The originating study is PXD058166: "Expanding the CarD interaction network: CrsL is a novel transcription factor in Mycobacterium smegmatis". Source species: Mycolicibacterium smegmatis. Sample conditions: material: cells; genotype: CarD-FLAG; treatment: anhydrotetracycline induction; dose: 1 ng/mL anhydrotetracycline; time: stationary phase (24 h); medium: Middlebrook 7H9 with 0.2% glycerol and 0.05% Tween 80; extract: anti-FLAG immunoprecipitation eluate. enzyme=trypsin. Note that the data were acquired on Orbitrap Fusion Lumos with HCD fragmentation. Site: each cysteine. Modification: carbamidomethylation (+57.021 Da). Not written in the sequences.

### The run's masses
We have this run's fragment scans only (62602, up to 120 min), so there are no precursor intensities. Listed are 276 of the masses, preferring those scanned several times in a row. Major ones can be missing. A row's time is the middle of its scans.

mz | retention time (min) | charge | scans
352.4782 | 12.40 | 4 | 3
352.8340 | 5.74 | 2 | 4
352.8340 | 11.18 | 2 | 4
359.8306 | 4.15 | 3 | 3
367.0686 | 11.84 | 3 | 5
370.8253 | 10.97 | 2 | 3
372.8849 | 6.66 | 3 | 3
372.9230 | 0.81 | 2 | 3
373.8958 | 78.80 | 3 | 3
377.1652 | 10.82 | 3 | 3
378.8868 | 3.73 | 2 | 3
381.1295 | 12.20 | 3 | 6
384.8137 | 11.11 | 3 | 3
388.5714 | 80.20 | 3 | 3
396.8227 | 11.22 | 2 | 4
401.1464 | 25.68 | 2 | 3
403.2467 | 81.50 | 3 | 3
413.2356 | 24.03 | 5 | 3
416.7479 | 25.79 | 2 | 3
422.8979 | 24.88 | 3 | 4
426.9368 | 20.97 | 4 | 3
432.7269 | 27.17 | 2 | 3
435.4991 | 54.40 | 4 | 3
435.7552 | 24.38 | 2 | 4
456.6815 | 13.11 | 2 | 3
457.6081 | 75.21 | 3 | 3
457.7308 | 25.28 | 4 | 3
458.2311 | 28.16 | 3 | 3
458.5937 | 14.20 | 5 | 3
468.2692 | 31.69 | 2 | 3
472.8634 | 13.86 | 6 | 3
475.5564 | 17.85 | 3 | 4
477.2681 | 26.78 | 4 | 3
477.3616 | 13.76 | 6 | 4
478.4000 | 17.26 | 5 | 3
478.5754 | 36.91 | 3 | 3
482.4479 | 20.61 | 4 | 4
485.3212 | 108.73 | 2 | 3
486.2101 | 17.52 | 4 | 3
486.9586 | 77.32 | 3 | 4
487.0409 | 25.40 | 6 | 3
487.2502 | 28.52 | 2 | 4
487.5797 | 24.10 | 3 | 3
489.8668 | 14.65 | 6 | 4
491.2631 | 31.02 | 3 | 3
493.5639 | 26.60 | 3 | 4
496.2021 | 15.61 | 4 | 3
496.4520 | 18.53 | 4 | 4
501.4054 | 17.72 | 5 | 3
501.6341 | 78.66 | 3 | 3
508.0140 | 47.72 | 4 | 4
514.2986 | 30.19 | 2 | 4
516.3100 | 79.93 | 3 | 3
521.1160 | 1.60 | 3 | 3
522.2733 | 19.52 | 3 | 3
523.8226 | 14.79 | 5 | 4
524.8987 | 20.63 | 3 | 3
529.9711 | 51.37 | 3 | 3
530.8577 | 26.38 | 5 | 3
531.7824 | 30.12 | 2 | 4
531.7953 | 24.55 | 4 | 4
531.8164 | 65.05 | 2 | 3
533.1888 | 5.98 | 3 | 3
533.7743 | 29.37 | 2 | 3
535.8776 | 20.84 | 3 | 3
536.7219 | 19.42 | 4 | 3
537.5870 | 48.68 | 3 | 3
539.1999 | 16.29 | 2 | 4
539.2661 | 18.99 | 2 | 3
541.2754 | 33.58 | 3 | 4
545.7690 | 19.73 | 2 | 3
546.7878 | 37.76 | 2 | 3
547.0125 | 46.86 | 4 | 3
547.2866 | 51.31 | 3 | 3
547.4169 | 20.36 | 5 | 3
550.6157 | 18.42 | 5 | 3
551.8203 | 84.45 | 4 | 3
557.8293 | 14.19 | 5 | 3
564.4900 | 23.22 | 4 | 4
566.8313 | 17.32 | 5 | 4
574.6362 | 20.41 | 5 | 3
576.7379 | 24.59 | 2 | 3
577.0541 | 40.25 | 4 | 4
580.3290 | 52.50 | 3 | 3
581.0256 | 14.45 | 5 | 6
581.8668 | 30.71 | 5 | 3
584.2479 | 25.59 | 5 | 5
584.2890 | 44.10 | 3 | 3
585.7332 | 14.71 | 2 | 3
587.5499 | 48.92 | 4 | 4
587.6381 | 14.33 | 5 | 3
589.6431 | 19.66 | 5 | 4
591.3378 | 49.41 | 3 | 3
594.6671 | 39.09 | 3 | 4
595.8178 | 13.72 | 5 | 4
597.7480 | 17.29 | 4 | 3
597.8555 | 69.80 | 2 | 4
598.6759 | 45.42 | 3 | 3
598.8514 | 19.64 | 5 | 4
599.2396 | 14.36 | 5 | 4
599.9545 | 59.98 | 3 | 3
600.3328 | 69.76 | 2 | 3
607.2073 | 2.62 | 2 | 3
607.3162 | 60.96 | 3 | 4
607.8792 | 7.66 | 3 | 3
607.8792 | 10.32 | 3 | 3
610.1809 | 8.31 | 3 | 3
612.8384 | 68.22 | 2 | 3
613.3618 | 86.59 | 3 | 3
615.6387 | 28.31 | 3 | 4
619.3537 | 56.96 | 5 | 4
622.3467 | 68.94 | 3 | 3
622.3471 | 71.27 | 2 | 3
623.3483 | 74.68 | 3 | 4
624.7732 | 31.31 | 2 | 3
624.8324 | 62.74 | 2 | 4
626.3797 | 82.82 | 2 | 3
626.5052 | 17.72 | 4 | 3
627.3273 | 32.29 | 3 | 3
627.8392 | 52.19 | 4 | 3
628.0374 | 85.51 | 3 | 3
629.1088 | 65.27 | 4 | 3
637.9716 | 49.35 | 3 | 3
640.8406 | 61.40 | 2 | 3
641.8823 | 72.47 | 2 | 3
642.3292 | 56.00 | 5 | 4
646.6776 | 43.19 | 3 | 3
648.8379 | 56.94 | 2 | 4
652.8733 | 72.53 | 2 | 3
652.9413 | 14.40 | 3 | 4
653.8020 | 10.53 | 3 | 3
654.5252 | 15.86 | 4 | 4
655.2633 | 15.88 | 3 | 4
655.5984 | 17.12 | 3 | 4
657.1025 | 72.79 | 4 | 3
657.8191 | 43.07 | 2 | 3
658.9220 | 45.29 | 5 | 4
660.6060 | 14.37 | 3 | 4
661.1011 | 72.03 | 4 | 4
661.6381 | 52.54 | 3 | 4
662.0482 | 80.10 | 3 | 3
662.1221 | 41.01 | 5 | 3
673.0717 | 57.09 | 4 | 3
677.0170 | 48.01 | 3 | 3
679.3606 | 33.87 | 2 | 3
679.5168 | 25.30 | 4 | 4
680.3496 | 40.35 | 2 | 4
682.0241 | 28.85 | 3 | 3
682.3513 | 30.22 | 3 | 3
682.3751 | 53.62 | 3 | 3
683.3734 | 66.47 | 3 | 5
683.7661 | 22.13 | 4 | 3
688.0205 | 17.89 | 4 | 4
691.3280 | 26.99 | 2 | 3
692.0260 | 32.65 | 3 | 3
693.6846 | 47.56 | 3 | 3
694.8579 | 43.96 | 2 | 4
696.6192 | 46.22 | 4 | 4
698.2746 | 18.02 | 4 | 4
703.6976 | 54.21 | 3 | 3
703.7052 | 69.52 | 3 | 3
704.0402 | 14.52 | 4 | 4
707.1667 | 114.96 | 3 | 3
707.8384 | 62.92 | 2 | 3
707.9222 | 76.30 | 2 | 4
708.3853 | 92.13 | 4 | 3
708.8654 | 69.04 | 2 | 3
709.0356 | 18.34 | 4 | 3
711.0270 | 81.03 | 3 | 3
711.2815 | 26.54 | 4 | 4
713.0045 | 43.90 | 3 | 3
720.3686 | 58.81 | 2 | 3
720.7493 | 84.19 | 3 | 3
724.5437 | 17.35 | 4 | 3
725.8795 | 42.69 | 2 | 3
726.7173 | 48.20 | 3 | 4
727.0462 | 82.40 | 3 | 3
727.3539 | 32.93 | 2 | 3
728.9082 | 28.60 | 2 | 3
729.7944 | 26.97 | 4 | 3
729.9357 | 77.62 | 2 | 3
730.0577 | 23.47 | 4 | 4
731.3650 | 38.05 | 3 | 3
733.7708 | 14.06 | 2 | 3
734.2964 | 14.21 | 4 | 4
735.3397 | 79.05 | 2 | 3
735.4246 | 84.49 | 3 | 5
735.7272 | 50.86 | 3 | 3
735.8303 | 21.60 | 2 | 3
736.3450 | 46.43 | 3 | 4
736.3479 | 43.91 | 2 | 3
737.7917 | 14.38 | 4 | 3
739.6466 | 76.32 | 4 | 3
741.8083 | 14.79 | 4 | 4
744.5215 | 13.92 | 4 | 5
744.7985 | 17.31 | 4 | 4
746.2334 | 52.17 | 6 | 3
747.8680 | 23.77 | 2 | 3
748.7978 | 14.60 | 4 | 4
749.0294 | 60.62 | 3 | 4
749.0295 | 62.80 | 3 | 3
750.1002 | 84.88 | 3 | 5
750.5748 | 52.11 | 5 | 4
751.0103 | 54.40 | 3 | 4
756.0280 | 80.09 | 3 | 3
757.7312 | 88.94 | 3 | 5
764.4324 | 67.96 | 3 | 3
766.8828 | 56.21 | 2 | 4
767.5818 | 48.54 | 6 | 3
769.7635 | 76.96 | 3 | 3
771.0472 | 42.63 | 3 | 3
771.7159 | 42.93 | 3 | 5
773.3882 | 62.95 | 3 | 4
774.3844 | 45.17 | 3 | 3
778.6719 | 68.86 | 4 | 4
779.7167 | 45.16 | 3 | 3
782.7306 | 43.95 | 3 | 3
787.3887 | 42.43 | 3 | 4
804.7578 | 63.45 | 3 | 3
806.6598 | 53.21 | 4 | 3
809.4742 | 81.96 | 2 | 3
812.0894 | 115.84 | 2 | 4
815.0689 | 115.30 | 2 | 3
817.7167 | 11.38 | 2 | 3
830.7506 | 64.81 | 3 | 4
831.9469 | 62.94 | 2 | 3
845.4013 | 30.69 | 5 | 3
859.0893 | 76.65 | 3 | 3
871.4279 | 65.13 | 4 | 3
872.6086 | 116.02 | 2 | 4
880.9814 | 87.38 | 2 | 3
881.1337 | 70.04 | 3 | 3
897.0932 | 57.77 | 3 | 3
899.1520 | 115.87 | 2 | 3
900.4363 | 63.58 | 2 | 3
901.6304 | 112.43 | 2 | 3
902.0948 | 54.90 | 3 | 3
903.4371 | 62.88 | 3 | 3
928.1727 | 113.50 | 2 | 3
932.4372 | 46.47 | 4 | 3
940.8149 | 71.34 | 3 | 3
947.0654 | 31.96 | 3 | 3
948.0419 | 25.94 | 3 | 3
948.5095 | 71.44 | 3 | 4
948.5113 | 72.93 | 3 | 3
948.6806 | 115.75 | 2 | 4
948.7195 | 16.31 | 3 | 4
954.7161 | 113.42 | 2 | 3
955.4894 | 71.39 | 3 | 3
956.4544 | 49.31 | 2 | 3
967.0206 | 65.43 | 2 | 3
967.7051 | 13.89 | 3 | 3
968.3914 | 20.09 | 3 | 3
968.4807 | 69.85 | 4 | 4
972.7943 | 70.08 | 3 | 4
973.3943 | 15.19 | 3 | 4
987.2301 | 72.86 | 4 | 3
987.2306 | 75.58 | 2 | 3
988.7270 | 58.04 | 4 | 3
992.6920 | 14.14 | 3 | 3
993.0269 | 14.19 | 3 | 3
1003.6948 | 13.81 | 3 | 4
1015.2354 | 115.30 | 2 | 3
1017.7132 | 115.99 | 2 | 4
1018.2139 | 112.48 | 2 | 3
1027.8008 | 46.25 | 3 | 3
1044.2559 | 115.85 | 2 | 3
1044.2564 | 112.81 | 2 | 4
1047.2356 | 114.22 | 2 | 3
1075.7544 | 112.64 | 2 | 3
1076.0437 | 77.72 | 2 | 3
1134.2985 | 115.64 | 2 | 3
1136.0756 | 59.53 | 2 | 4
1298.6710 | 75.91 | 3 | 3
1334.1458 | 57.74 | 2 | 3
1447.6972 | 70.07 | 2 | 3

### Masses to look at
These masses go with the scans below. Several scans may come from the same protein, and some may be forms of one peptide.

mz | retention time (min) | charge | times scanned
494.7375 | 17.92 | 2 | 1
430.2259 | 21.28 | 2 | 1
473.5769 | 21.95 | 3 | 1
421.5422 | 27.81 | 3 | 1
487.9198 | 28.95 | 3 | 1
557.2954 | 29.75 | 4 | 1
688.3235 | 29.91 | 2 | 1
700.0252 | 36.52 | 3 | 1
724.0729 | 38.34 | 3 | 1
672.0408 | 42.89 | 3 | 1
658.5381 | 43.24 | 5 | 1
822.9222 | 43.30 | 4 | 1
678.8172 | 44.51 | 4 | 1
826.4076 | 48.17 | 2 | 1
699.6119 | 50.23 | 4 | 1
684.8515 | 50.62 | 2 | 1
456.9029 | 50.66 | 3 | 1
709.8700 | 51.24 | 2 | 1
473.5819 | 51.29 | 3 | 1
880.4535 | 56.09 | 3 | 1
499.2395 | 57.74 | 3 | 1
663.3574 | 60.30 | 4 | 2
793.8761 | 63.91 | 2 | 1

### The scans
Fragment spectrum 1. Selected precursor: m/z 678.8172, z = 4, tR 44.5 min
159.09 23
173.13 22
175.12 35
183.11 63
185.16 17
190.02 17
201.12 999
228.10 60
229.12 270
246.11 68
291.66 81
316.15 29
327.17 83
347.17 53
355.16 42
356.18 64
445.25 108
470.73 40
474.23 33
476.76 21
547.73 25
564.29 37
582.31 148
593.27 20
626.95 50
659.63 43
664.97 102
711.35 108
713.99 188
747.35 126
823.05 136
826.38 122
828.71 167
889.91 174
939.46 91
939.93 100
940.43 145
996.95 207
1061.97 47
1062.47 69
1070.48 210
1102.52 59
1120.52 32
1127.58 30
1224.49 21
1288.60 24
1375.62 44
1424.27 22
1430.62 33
Candidates, best first: {"DLSGTVFNTGGCKSWYLDEHGVNR": "99%"}
Peak assignments:
y1: 175.12
y4: 445.25
y5: 582.31
y5²⁺: 291.66
y6: 711.35
y6²⁺: 356.18
y7: 826.38
y8: 939.46
y9: 1102.52
y10: 1288.60
y11: 1375.62
y15³⁺: 593.27
y16²⁺: 939.93
y16³⁺: 626.95
y17²⁺: 996.95
y17³⁺: 664.97
y18²⁺: 1070.48
y18³⁺: 713.99
y22³⁺: 828.71
b2: 229.12
b3: 316.15
y6-H2O²⁺: 347.17
y18-NH3²⁺: 1061.97
b4-H2O: 355.16
a2: 201.12
SGT-H2O internal: 228.10
SGT internal: 246.11
immonium W: 159.09
y16²⁺+i: 940.43
y18-NH3²⁺+i: 1062.47

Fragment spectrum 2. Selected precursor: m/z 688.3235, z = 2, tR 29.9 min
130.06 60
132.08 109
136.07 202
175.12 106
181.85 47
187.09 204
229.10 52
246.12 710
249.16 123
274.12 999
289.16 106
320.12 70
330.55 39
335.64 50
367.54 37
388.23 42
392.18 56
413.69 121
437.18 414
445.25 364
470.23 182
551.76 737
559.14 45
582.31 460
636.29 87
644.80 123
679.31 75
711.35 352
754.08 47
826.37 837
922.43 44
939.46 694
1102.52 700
Against scan 1, this peptide measures about 1336.61 Da lighter. Shared peaks include that scan's y1, y4, y5, y6, y7, y8 and y9.
Candidates, best first: {"SWYLDEHGVNR": "99%"}
Peak assignments:
y1: 175.12
y2: 289.16
y3: 388.23
y4: 445.25
y5: 582.31
y6: 711.35
y7: 826.37
y7²⁺: 413.69
y8: 939.46
y8²⁺: 470.23
y9: 1102.52
y9²⁺: 551.76
y10²⁺: 644.80
b2: 274.12
b3: 437.18
y8-NH3: 922.43
y10-NH3²⁺: 636.29
a2: 246.12
prec-H2O²⁺: 679.31
YLD internal: 392.18
immonium Y: 136.07

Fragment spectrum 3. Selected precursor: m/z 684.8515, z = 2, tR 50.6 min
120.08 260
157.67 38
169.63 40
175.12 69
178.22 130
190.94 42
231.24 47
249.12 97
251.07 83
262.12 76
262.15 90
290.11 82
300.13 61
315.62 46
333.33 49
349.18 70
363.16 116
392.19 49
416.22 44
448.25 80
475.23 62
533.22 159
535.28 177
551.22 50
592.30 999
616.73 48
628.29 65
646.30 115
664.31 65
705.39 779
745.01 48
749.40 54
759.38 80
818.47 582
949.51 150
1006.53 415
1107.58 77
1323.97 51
Candidates, best first: {"GGFTGMLLGSVSSR": "99%"}
Peak assignments:
y1: 175.12
y2: 262.15
y3: 349.18
y4: 448.25
y5: 535.28
y6: 592.30
y7: 705.39
y8: 818.47
y9: 949.51
y10: 1006.53
y11: 1107.58
b3: 262.12
b4: 363.16
b6: 551.22
b7: 664.31
b6-H2O: 533.22
b7-H2O: 646.30
b8-H2O: 759.38
FT internal: 249.12
TGM internal: 290.11
immonium F: 120.08

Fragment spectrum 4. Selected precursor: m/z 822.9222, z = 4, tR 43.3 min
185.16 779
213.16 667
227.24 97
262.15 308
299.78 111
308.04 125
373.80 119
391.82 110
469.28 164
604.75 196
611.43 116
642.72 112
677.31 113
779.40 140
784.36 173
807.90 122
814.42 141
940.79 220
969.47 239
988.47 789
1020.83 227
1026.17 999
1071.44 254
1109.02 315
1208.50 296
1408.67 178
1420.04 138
Candidates, best first: {"VLLGSTSTSLLHYASGPVVVVHGDDQAAHDSR": "90%"}
Peak assignments:
y2: 262.15
y7: 784.36
y10: 1071.44
y11: 1208.50
y11²⁺: 604.75
y21²⁺: 1109.02
y28³⁺: 969.47
y29³⁺: 988.47
y30³⁺: 1026.17
b2: 213.16
a2: 185.16

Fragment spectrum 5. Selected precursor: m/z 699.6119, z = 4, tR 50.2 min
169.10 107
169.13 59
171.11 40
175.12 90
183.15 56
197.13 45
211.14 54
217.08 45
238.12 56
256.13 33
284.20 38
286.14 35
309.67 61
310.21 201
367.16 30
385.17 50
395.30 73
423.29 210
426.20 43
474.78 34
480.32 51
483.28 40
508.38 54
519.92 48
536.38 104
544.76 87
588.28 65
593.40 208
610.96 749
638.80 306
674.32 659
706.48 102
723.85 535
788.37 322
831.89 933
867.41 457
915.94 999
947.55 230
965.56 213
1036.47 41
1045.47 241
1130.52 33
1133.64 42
Candidates, best first: {"LPVLLGIDGSPASEVATSHAFDEASRR": "95%"}
Peak assignments:
y1: 175.12
y5²⁺: 309.67
y9²⁺: 544.76
y10²⁺: 588.28
y11²⁺: 638.80
y11³⁺: 426.20
y12²⁺: 674.32
y13²⁺: 723.85
y14²⁺: 788.37
y15²⁺: 831.89
y16²⁺: 867.41
y17²⁺: 915.94
y17³⁺: 610.96
y20²⁺: 1045.47
y22²⁺: 1130.52
b2: 211.14
b3: 310.21
b4: 423.29
b5: 536.38
b6: 593.40
b7: 706.48
b10: 965.56
b12: 1133.64
y20-H2O²⁺: 1036.47
b10-H2O: 947.55
a2: 183.15
a4: 395.30
a5: 508.38
PA internal: 169.10
PV-CO internal: 169.13
LG internal: 171.11
PV internal: 197.13
SE internal: 217.08
SPA-H2O internal: 238.12
SPA internal: 256.13
LLG internal: 284.20
GID internal: 286.14
PASE internal: 385.17
PVLLG internal: 480.32

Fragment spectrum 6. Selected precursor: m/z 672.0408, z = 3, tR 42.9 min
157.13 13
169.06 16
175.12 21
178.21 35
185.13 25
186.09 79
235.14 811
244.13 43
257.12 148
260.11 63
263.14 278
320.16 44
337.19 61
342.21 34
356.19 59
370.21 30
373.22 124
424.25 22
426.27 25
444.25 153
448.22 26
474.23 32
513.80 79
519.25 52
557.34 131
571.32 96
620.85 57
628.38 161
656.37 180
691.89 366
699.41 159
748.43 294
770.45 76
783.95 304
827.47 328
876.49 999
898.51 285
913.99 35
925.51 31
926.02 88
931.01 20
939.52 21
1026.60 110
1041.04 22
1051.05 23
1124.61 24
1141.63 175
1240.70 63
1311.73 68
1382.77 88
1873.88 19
Candidates, best first: {"YVGQAIAAVDKAGAAALAPTR": "99%"}
Peak assignments:
y1: 175.12
y3: 373.22
y4: 444.25
y5: 557.34
y6: 628.38
y7: 699.41
y8: 770.45
y9: 827.47
y10: 898.51
y11: 1026.60
y11²⁺: 513.80
y12: 1141.63
y12²⁺: 571.32
y13: 1240.70
y13²⁺: 620.85
y14: 1311.73
y14²⁺: 656.37
y15: 1382.77
y15²⁺: 691.89
y16²⁺: 748.43
y17²⁺: 783.95
y19²⁺: 876.49
y20²⁺: 926.02
b2: 263.14
b3: 320.16
b4: 448.22
b5: 519.25
y3-NH3: 356.19
y12-NH3: 1124.61
a2: 235.14
AI-CO internal: 157.13
AI internal: 185.13
GQ internal: 186.09
DK internal: 244.13
GQA internal: 257.12
GQAI internal: 370.21

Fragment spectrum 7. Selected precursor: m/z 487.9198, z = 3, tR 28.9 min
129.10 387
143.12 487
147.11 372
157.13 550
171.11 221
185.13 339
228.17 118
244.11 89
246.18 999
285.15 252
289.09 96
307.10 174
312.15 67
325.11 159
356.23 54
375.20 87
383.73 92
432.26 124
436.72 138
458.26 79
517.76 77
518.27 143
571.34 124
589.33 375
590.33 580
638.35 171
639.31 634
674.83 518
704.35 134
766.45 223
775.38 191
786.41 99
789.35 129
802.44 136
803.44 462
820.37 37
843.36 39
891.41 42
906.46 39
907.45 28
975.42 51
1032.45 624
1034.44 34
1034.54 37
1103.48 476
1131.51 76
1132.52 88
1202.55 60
Candidates, best first: {"LAGWQERYPDVK": "99%"}
Peak assignments:
y1: 147.11
y2: 246.18
y4: 458.26
y7: 906.46
y8²⁺: 517.76
y10²⁺: 639.31
y11²⁺: 674.83
b2: 185.13
y1-H2O: 129.10
y2-H2O: 228.17
a2: 157.13
PDV internal: 312.15

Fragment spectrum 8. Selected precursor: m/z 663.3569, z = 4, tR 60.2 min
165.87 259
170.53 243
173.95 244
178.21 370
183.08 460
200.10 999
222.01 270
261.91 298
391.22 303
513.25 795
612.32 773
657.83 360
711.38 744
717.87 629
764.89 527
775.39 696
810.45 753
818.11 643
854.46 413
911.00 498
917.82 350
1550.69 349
Candidates, best first: {"AQPAYWLLEEAKQAQLVVVGSHGR": "90%"}
Peak assignments:
y5: 513.25
y6: 612.32
y7: 711.38
y8: 810.45
y16²⁺: 854.46
y17²⁺: 911.00
b2: 200.10
b13²⁺: 764.89
b2-NH3: 183.08

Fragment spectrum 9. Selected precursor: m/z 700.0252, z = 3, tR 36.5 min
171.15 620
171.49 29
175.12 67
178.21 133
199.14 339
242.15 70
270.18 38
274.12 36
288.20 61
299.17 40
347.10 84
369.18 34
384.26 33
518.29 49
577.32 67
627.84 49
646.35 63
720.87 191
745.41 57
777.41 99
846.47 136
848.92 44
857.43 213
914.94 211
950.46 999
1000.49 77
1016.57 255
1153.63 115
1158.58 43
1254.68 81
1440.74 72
Candidates, best first: {"VVADCLGETHGLTVQTEIR": "99%"}
Peak assignments:
y1: 175.12
y2: 288.20
y4: 518.29
y5: 646.35
y6: 745.41
y7: 846.47
y9: 1016.57
y10: 1153.63
y10²⁺: 577.32
y11: 1254.68
y11²⁺: 627.84
y13: 1440.74
y13²⁺: 720.87
y14²⁺: 777.41
y15²⁺: 857.43
y16²⁺: 914.94
y17²⁺: 950.46
b2: 199.14
b3: 270.18
y15-NH3²⁺: 848.92
a2: 171.15
CL internal: 274.12
ADC internal: 347.10

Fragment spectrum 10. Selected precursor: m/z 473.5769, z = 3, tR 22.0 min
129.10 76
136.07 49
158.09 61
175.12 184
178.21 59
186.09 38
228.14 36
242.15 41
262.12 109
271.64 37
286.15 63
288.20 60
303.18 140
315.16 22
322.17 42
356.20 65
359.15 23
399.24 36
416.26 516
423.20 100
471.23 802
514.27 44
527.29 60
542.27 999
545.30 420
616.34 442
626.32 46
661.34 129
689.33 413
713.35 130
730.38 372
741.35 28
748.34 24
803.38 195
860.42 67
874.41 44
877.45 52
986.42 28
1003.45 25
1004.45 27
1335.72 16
Candidates, best first: {"RAQDAFNAELQR": "99%"}
Peak assignments:
y1: 175.12
y2: 303.18
y3: 416.26
y4: 545.30
y5: 616.34
y6: 730.38
y7: 877.45
b2: 228.14
b3: 356.20
b4: 471.23
b5: 542.27
b5²⁺: 271.64
b6: 689.33
b7: 803.38
b8: 874.41
b9: 1003.45
y1-NH3: 158.09
y2-NH3: 286.15
y3-NH3: 399.24
y4-H2O: 527.29
y6-NH3: 713.35
y7-NH3: 860.42
b9-NH3: 986.42
a5: 514.27
a6: 661.34
NA internal: 186.09
LQ internal: 242.15
FN internal: 262.12
b9+i: 1004.45

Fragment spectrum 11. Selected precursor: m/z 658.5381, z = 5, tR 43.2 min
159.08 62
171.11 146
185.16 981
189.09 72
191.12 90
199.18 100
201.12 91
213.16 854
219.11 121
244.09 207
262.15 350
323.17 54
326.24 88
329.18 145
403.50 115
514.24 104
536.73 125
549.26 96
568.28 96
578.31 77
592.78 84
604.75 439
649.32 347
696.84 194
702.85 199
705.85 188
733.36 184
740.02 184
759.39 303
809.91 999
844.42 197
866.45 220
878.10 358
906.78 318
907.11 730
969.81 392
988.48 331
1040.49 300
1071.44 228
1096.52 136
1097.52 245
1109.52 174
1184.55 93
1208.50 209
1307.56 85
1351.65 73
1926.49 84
Same neutral mass as scan 4, in a different charge state and at about the same time. Shared peaks include that scan's b2, y2, y10, y11, y11²⁺ and y29³⁺.
Candidates, best first: {"VLLGSTSTSLLHYASGPVVVVHGDDQAAHDSR": "90%"}
Peak assignments:
y2: 262.15
y4: 514.24
y10: 1071.44
y11: 1208.50
y11²⁺: 604.75
y11³⁺: 403.50
y12: 1307.56
y20²⁺: 1040.49
y26³⁺: 906.78
y29³⁺: 988.48
b2: 213.16
b3: 326.24
a2: 185.16
y26³⁺+i: 907.11

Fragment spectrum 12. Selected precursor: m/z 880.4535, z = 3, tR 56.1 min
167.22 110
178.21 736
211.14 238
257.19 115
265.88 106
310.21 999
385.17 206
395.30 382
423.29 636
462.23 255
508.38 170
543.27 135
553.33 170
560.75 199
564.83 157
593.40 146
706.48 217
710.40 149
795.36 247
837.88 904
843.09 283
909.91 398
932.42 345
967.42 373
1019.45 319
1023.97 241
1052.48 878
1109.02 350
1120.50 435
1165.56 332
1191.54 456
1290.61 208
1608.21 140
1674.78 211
Compared with scan 5, the neutral mass is about 156.08 Da lighter. Recurring here: that scan's b2, b3, b4, b6 and b7. Shifted by that mass, divided by the ion's charge: that scan's y11²⁺ to 560.75 (y10²⁺ here), y17²⁺ to 837.88 (y16²⁺ here), y20²⁺ to 967.42 (y19²⁺ here), y22²⁺ to 1052.48 (y21²⁺ here).
Candidates, best first: {"LPVLLGIDGSPASEVATSHAFDEASR": "90%"}
Peak assignments:
y4: 462.23
y7: 795.36
y8: 932.42
y9: 1019.45
y10: 1120.50
y10²⁺: 560.75
y11: 1191.54
y12: 1290.61
y16²⁺: 837.88
y18²⁺: 909.91
y19²⁺: 967.42
y20²⁺: 1023.97
y21²⁺: 1052.48
y22²⁺: 1109.02
y23²⁺: 1165.56
b2: 211.14
b3: 310.21
b4: 423.29
b6: 593.40
b7: 706.48
a4: 395.30
PASE internal: 385.17

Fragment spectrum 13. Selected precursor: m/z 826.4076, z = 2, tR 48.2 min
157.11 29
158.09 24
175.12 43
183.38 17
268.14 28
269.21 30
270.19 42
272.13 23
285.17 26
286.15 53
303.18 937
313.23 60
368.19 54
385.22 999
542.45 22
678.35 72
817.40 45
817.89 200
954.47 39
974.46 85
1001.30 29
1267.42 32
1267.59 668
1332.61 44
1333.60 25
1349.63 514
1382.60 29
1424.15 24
Candidates, best first: {"RLDPSEFEFLDQR": "99%"}
Peak assignments:
y1: 175.12
y2: 303.18
y5: 678.35
y7: 954.47
y10: 1267.59
b2: 270.19
b3: 385.22
b8: 974.46
b11: 1349.63
y1-H2O: 157.11
y1-NH3: 158.09
y2-H2O: 285.17
y2-NH3: 286.15
b3-NH3: 368.19
b11-NH3: 1332.61
prec-H2O²⁺: 817.40
prec-NH3²⁺: 817.89

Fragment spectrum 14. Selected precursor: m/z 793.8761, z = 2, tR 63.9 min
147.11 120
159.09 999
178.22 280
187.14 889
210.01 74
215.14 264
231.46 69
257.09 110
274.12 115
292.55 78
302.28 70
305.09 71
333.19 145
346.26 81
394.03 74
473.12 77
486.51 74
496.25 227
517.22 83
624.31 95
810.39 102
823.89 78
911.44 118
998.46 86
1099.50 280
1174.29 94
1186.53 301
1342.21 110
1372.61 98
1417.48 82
Candidates, best first: {"TLWSGMTWQYWK": "99%"}
Peak assignments:
y1: 147.11
y2: 333.19
y3: 496.25
y4: 624.31
y5: 810.39
y6: 911.44
y8: 1099.50
y9: 1186.53
y10: 1372.61
b2: 215.14
a2: 187.14
WS internal: 274.12
immonium W: 159.09

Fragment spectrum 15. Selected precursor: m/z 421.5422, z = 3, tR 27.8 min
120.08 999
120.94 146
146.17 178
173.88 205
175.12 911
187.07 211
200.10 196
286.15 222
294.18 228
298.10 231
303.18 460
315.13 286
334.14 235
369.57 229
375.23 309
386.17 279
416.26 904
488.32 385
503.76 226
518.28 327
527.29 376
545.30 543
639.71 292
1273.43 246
Against scan 10, this peptide measures about 156.10 Da lighter. Shared peaks include scan 10's y1, y2, y3 and y4. Moved by the same mass: that scan's b3 to 200.10 (b2 here), b4 to 315.13 (b3 here), b5 to 386.17 (b4 here).
Candidates, best first: {"AQDAFNAELQR": "99%"}
Peak assignments:
y1: 175.12
y2: 303.18
y3: 416.26
y4: 545.30
b2: 200.10
b3: 315.13
b4: 386.17
y2-NH3: 286.15
y4-H2O: 527.29
b3-NH3: 298.10
DA internal: 187.07
DAF internal: 334.14
immonium F: 120.08

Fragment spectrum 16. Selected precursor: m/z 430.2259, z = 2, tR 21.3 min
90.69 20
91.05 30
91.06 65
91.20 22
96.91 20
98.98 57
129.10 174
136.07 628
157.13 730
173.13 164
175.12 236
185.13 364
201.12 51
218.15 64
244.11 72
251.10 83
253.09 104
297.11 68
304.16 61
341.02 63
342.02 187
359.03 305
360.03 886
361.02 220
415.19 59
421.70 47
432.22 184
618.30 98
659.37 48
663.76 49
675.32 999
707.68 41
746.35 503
Candidates, best first: {"LAGWQER": "99%"}
Peak assignments:
y1: 175.12
y2: 304.16
y3: 432.22
y4: 618.30
y5: 675.32
y6: 746.35
b2: 185.13
y3-NH3: 415.19
a2: 157.13
GW internal: 244.11

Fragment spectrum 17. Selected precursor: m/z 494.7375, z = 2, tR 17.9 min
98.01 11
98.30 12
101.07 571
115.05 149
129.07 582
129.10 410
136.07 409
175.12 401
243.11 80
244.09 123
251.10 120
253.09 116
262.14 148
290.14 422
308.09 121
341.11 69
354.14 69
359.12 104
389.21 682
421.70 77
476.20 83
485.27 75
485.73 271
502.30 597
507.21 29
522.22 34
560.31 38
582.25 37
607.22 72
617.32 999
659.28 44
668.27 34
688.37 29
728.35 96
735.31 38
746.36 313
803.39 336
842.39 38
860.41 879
Candidates, best first: {"GAGGEDLVDR": "99%"}
Peak assignments:
y1: 175.12
y2: 290.14
y3: 389.21
y4: 502.30
y5: 617.32
y6: 746.36
y7: 803.39
y8: 860.41
b2: 129.07
b4: 243.11
y4-NH3: 485.27
y6-H2O: 728.35
y8-H2O: 842.39
y8-H2O²⁺: 421.70
b5-H2O: 354.14
b7-H2O: 582.25
a2: 101.07
prec-H2O²⁺: 485.73
GG internal: 115.05
GGE internal: 244.09
GGED internal: 359.12

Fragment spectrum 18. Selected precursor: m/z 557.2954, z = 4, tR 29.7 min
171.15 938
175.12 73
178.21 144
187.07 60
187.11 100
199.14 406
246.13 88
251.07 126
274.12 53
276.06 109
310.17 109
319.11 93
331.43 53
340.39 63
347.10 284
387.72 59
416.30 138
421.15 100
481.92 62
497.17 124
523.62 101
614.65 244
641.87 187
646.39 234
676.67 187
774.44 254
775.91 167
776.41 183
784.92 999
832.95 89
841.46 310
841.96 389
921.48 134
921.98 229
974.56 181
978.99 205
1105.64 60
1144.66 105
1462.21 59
Compared with scan 9, the neutral mass is about 128.10 Da heavier. The peaks in common include that scan's b2. Shifted by that mass: that scan's y2 to 416.30 (y3 here), y4 to 646.39 (y5 here), y5 to 774.44 (y6 here), y7 to 974.56 (y8 here), y9 to 1144.66 (y10 here).
Candidates, best first: {"VVADCLGETHGLTVQTEIRK": "99%"}
Peak assignments:
y3: 416.30
y5: 646.39
y6: 774.44
y6²⁺: 387.72
y8: 974.56
y10: 1144.66
y14²⁺: 784.92
y14³⁺: 523.62
y15²⁺: 841.46
y16²⁺: 921.48
y16³⁺: 614.65
y17²⁺: 978.99
y18³⁺: 676.67
b2: 199.14
y14-H2O²⁺: 775.91
y14-NH3²⁺: 776.41
y15-NH3²⁺: 832.95
a2: 171.15
AD internal: 187.07
CL-CO internal: 246.13
CL internal: 274.12
DC internal: 276.06
ADC internal: 347.10
y15²⁺+i: 841.96
y16²⁺+i: 921.98

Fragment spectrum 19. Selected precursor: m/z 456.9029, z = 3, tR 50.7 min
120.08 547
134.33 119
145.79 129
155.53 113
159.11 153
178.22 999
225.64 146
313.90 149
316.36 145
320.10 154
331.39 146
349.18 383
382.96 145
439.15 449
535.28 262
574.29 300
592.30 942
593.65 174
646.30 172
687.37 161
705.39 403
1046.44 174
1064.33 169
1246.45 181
Same neutral mass as scan 3, at another charge and at about the same time. The peaks in common include that scan's y3, y5, y6 and y7.
Candidates, best first: {"GGFTGMLLGSVSSR": "90%"}
Peak assignments:
y3: 349.18
y5: 535.28
y6: 592.30
y7: 705.39
y6-H2O: 574.29
y7-H2O: 687.37
b7-H2O: 646.30
immonium F: 120.08

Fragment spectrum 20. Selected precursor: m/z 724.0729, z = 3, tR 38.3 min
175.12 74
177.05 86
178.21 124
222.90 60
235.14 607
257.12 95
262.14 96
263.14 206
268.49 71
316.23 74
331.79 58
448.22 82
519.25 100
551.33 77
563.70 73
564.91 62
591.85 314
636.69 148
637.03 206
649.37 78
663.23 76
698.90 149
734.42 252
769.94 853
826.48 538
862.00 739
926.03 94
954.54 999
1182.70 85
Against scan 6, this peptide measures about 156.10 Da heavier. Recurring here: scan 6's b2, b4, b5 and y1. Moved by the same mass, divided by the ion's charge: scan 6's y11 to 1182.70 (y12 here), y11²⁺ to 591.85 (y12²⁺ here), y12²⁺ to 649.37 (y13²⁺ here), y13²⁺ to 698.90 (y14²⁺ here), y14²⁺ to 734.42 (y15²⁺ here).
Candidates, best first: {"YVGQAIAAVDKAGAAALAPTRR": "90%"}
Peak assignments:
y1: 175.12
y12: 1182.70
y12²⁺: 591.85
y13²⁺: 649.37
y14²⁺: 698.90
y15²⁺: 734.42
y16²⁺: 769.94
y17²⁺: 826.48
y18²⁺: 862.00
y19²⁺: 926.03
y20²⁺: 954.54
y20³⁺: 636.69
b2: 263.14
b4: 448.22
b5: 519.25
a2: 235.14
GQA internal: 257.12
y20³⁺+i: 637.03

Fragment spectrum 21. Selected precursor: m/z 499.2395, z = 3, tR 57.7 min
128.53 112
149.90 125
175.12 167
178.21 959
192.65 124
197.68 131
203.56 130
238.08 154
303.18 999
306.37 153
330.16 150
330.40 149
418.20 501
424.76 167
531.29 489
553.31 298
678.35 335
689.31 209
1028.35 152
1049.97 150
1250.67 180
Against scan 13, the neutral mass is about 156.10 Da lighter. Shared peaks include that scan's y1, y2 and y5.
Candidates, best first: {"LDPSEFEFLDQR": "99%"}
Peak assignments:
y1: 175.12
y2: 303.18
y3: 418.20
y4: 531.29
y5: 678.35
b6: 689.31

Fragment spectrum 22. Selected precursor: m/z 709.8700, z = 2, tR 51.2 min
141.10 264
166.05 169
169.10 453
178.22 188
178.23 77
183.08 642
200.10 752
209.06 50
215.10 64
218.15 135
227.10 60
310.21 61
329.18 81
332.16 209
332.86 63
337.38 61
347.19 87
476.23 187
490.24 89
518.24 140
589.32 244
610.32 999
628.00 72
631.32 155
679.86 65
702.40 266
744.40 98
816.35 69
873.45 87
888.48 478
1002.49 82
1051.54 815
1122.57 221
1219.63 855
Candidates, best first: {"AQPAYWLLEEAK": "99%"}
Peak assignments:
y2: 218.15
y3: 347.19
y4: 476.23
y5: 589.32
y6: 702.40
y7: 888.48
y8: 1051.54
y9: 1122.57
y10: 1219.63
y10²⁺: 610.32
b2: 200.10
y3-H2O: 329.18
b2-NH3: 183.08
PA-CO internal: 141.10
PA internal: 169.10
PAY internal: 332.16
PAYW internal: 518.24
PAYWL internal: 631.32
PAYWLL internal: 744.40

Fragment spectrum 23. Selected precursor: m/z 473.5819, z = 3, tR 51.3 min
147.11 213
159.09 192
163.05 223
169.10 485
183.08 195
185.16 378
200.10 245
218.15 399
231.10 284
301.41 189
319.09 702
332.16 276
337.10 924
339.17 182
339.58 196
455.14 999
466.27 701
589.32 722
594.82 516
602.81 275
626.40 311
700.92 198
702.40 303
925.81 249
The same neutral mass as scan 22, at another charge and at about the same time. The peaks in common include scan 22's b2, y2, y5 and y6.
Candidates, best first: {"AQPAYWLLEEAK": "90%"}
Peak assignments:
y1: 147.11
y2: 218.15
y5: 589.32
y6: 702.40
b2: 200.10
b2-NH3: 183.08
PAY internal: 332.16
immonium W: 159.09

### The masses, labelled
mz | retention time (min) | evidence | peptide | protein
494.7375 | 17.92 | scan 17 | GAGGEDLVDR | Monooxygenase (A0QR91)
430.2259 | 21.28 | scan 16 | LAGWQER | MSMEG_3950
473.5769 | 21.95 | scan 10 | RAQDAFNAELQR | Monooxygenase (A0QR91)
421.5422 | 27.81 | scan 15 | AQDAFNAELQR | Monooxygenase (A0QR91)
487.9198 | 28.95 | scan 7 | LAGWQERYPDVK | MSMEG_3950
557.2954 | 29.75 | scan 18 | VVADCLGETHGLTVQTEIRK | MSMEG_3950
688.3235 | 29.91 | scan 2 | SWYLDEHGVNR | Monooxygenase (A0QR91)
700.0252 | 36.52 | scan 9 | VVADCLGETHGLTVQTEIR | MSMEG_3950
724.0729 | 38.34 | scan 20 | YVGQAIAAVDKAGAAALAPTRR | Monooxygenase (A0QR91)
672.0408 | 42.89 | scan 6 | YVGQAIAAVDKAGAAALAPTR | Monooxygenase (A0QR91)
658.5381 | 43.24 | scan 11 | VLLGSTSTSLLHYASGPVVVVHGDDQAAHDSR | MSMEG_3950
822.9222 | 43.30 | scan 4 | VLLGSTSTSLLHYASGPVVVVHGDDQAAHDSR | MSMEG_3950
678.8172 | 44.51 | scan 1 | DLSGTVFNTGGCKSWYLDEHGVNR | Monooxygenase (A0QR91)
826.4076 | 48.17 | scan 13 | RLDPSEFEFLDQR | Monooxygenase (A0QR91)
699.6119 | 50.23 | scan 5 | LPVLLGIDGSPASEVATSHAFDEASRR | MSMEG_3950
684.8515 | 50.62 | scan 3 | GGFTGMLLGSVSSR | MSMEG_3950
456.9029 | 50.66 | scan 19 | GGFTGMLLGSVSSR | MSMEG_3950
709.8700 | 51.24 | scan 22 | AQPAYWLLEEAK | MSMEG_3950
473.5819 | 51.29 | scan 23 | AQPAYWLLEEAK | MSMEG_3950
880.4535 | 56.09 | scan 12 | LPVLLGIDGSPASEVATSHAFDEASR | MSMEG_3950
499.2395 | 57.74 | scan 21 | LDPSEFEFLDQR | Monooxygenase (A0QR91)
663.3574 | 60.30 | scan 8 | AQPAYWLLEEAKQAQLVVVGSHGR | MSMEG_3950
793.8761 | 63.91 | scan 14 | TLWSGMTWQYWK | Monooxygenase (A0QR91)

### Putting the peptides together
- Scans 1, 2, 6, 10, 13, 14, 15, 17, 20 and 21: 10 peptides of Monooxygenase (MSMEG_1030, A0QR91). These scans cover residues 356-365, 410-478 and 482-494 of its 499 residues.
- Scans 3, 4, 5, 7, 8, 9, 11, 12, 16, 18, 19, 22 and 23: 10 peptides of Universal stress protein MSMEG_3950/MSMEI_3859 (MSMEG_3950, A0QZA1). These scans cover residues 78-97, 127-185, 223-234 and 242-279 of its 294 residues.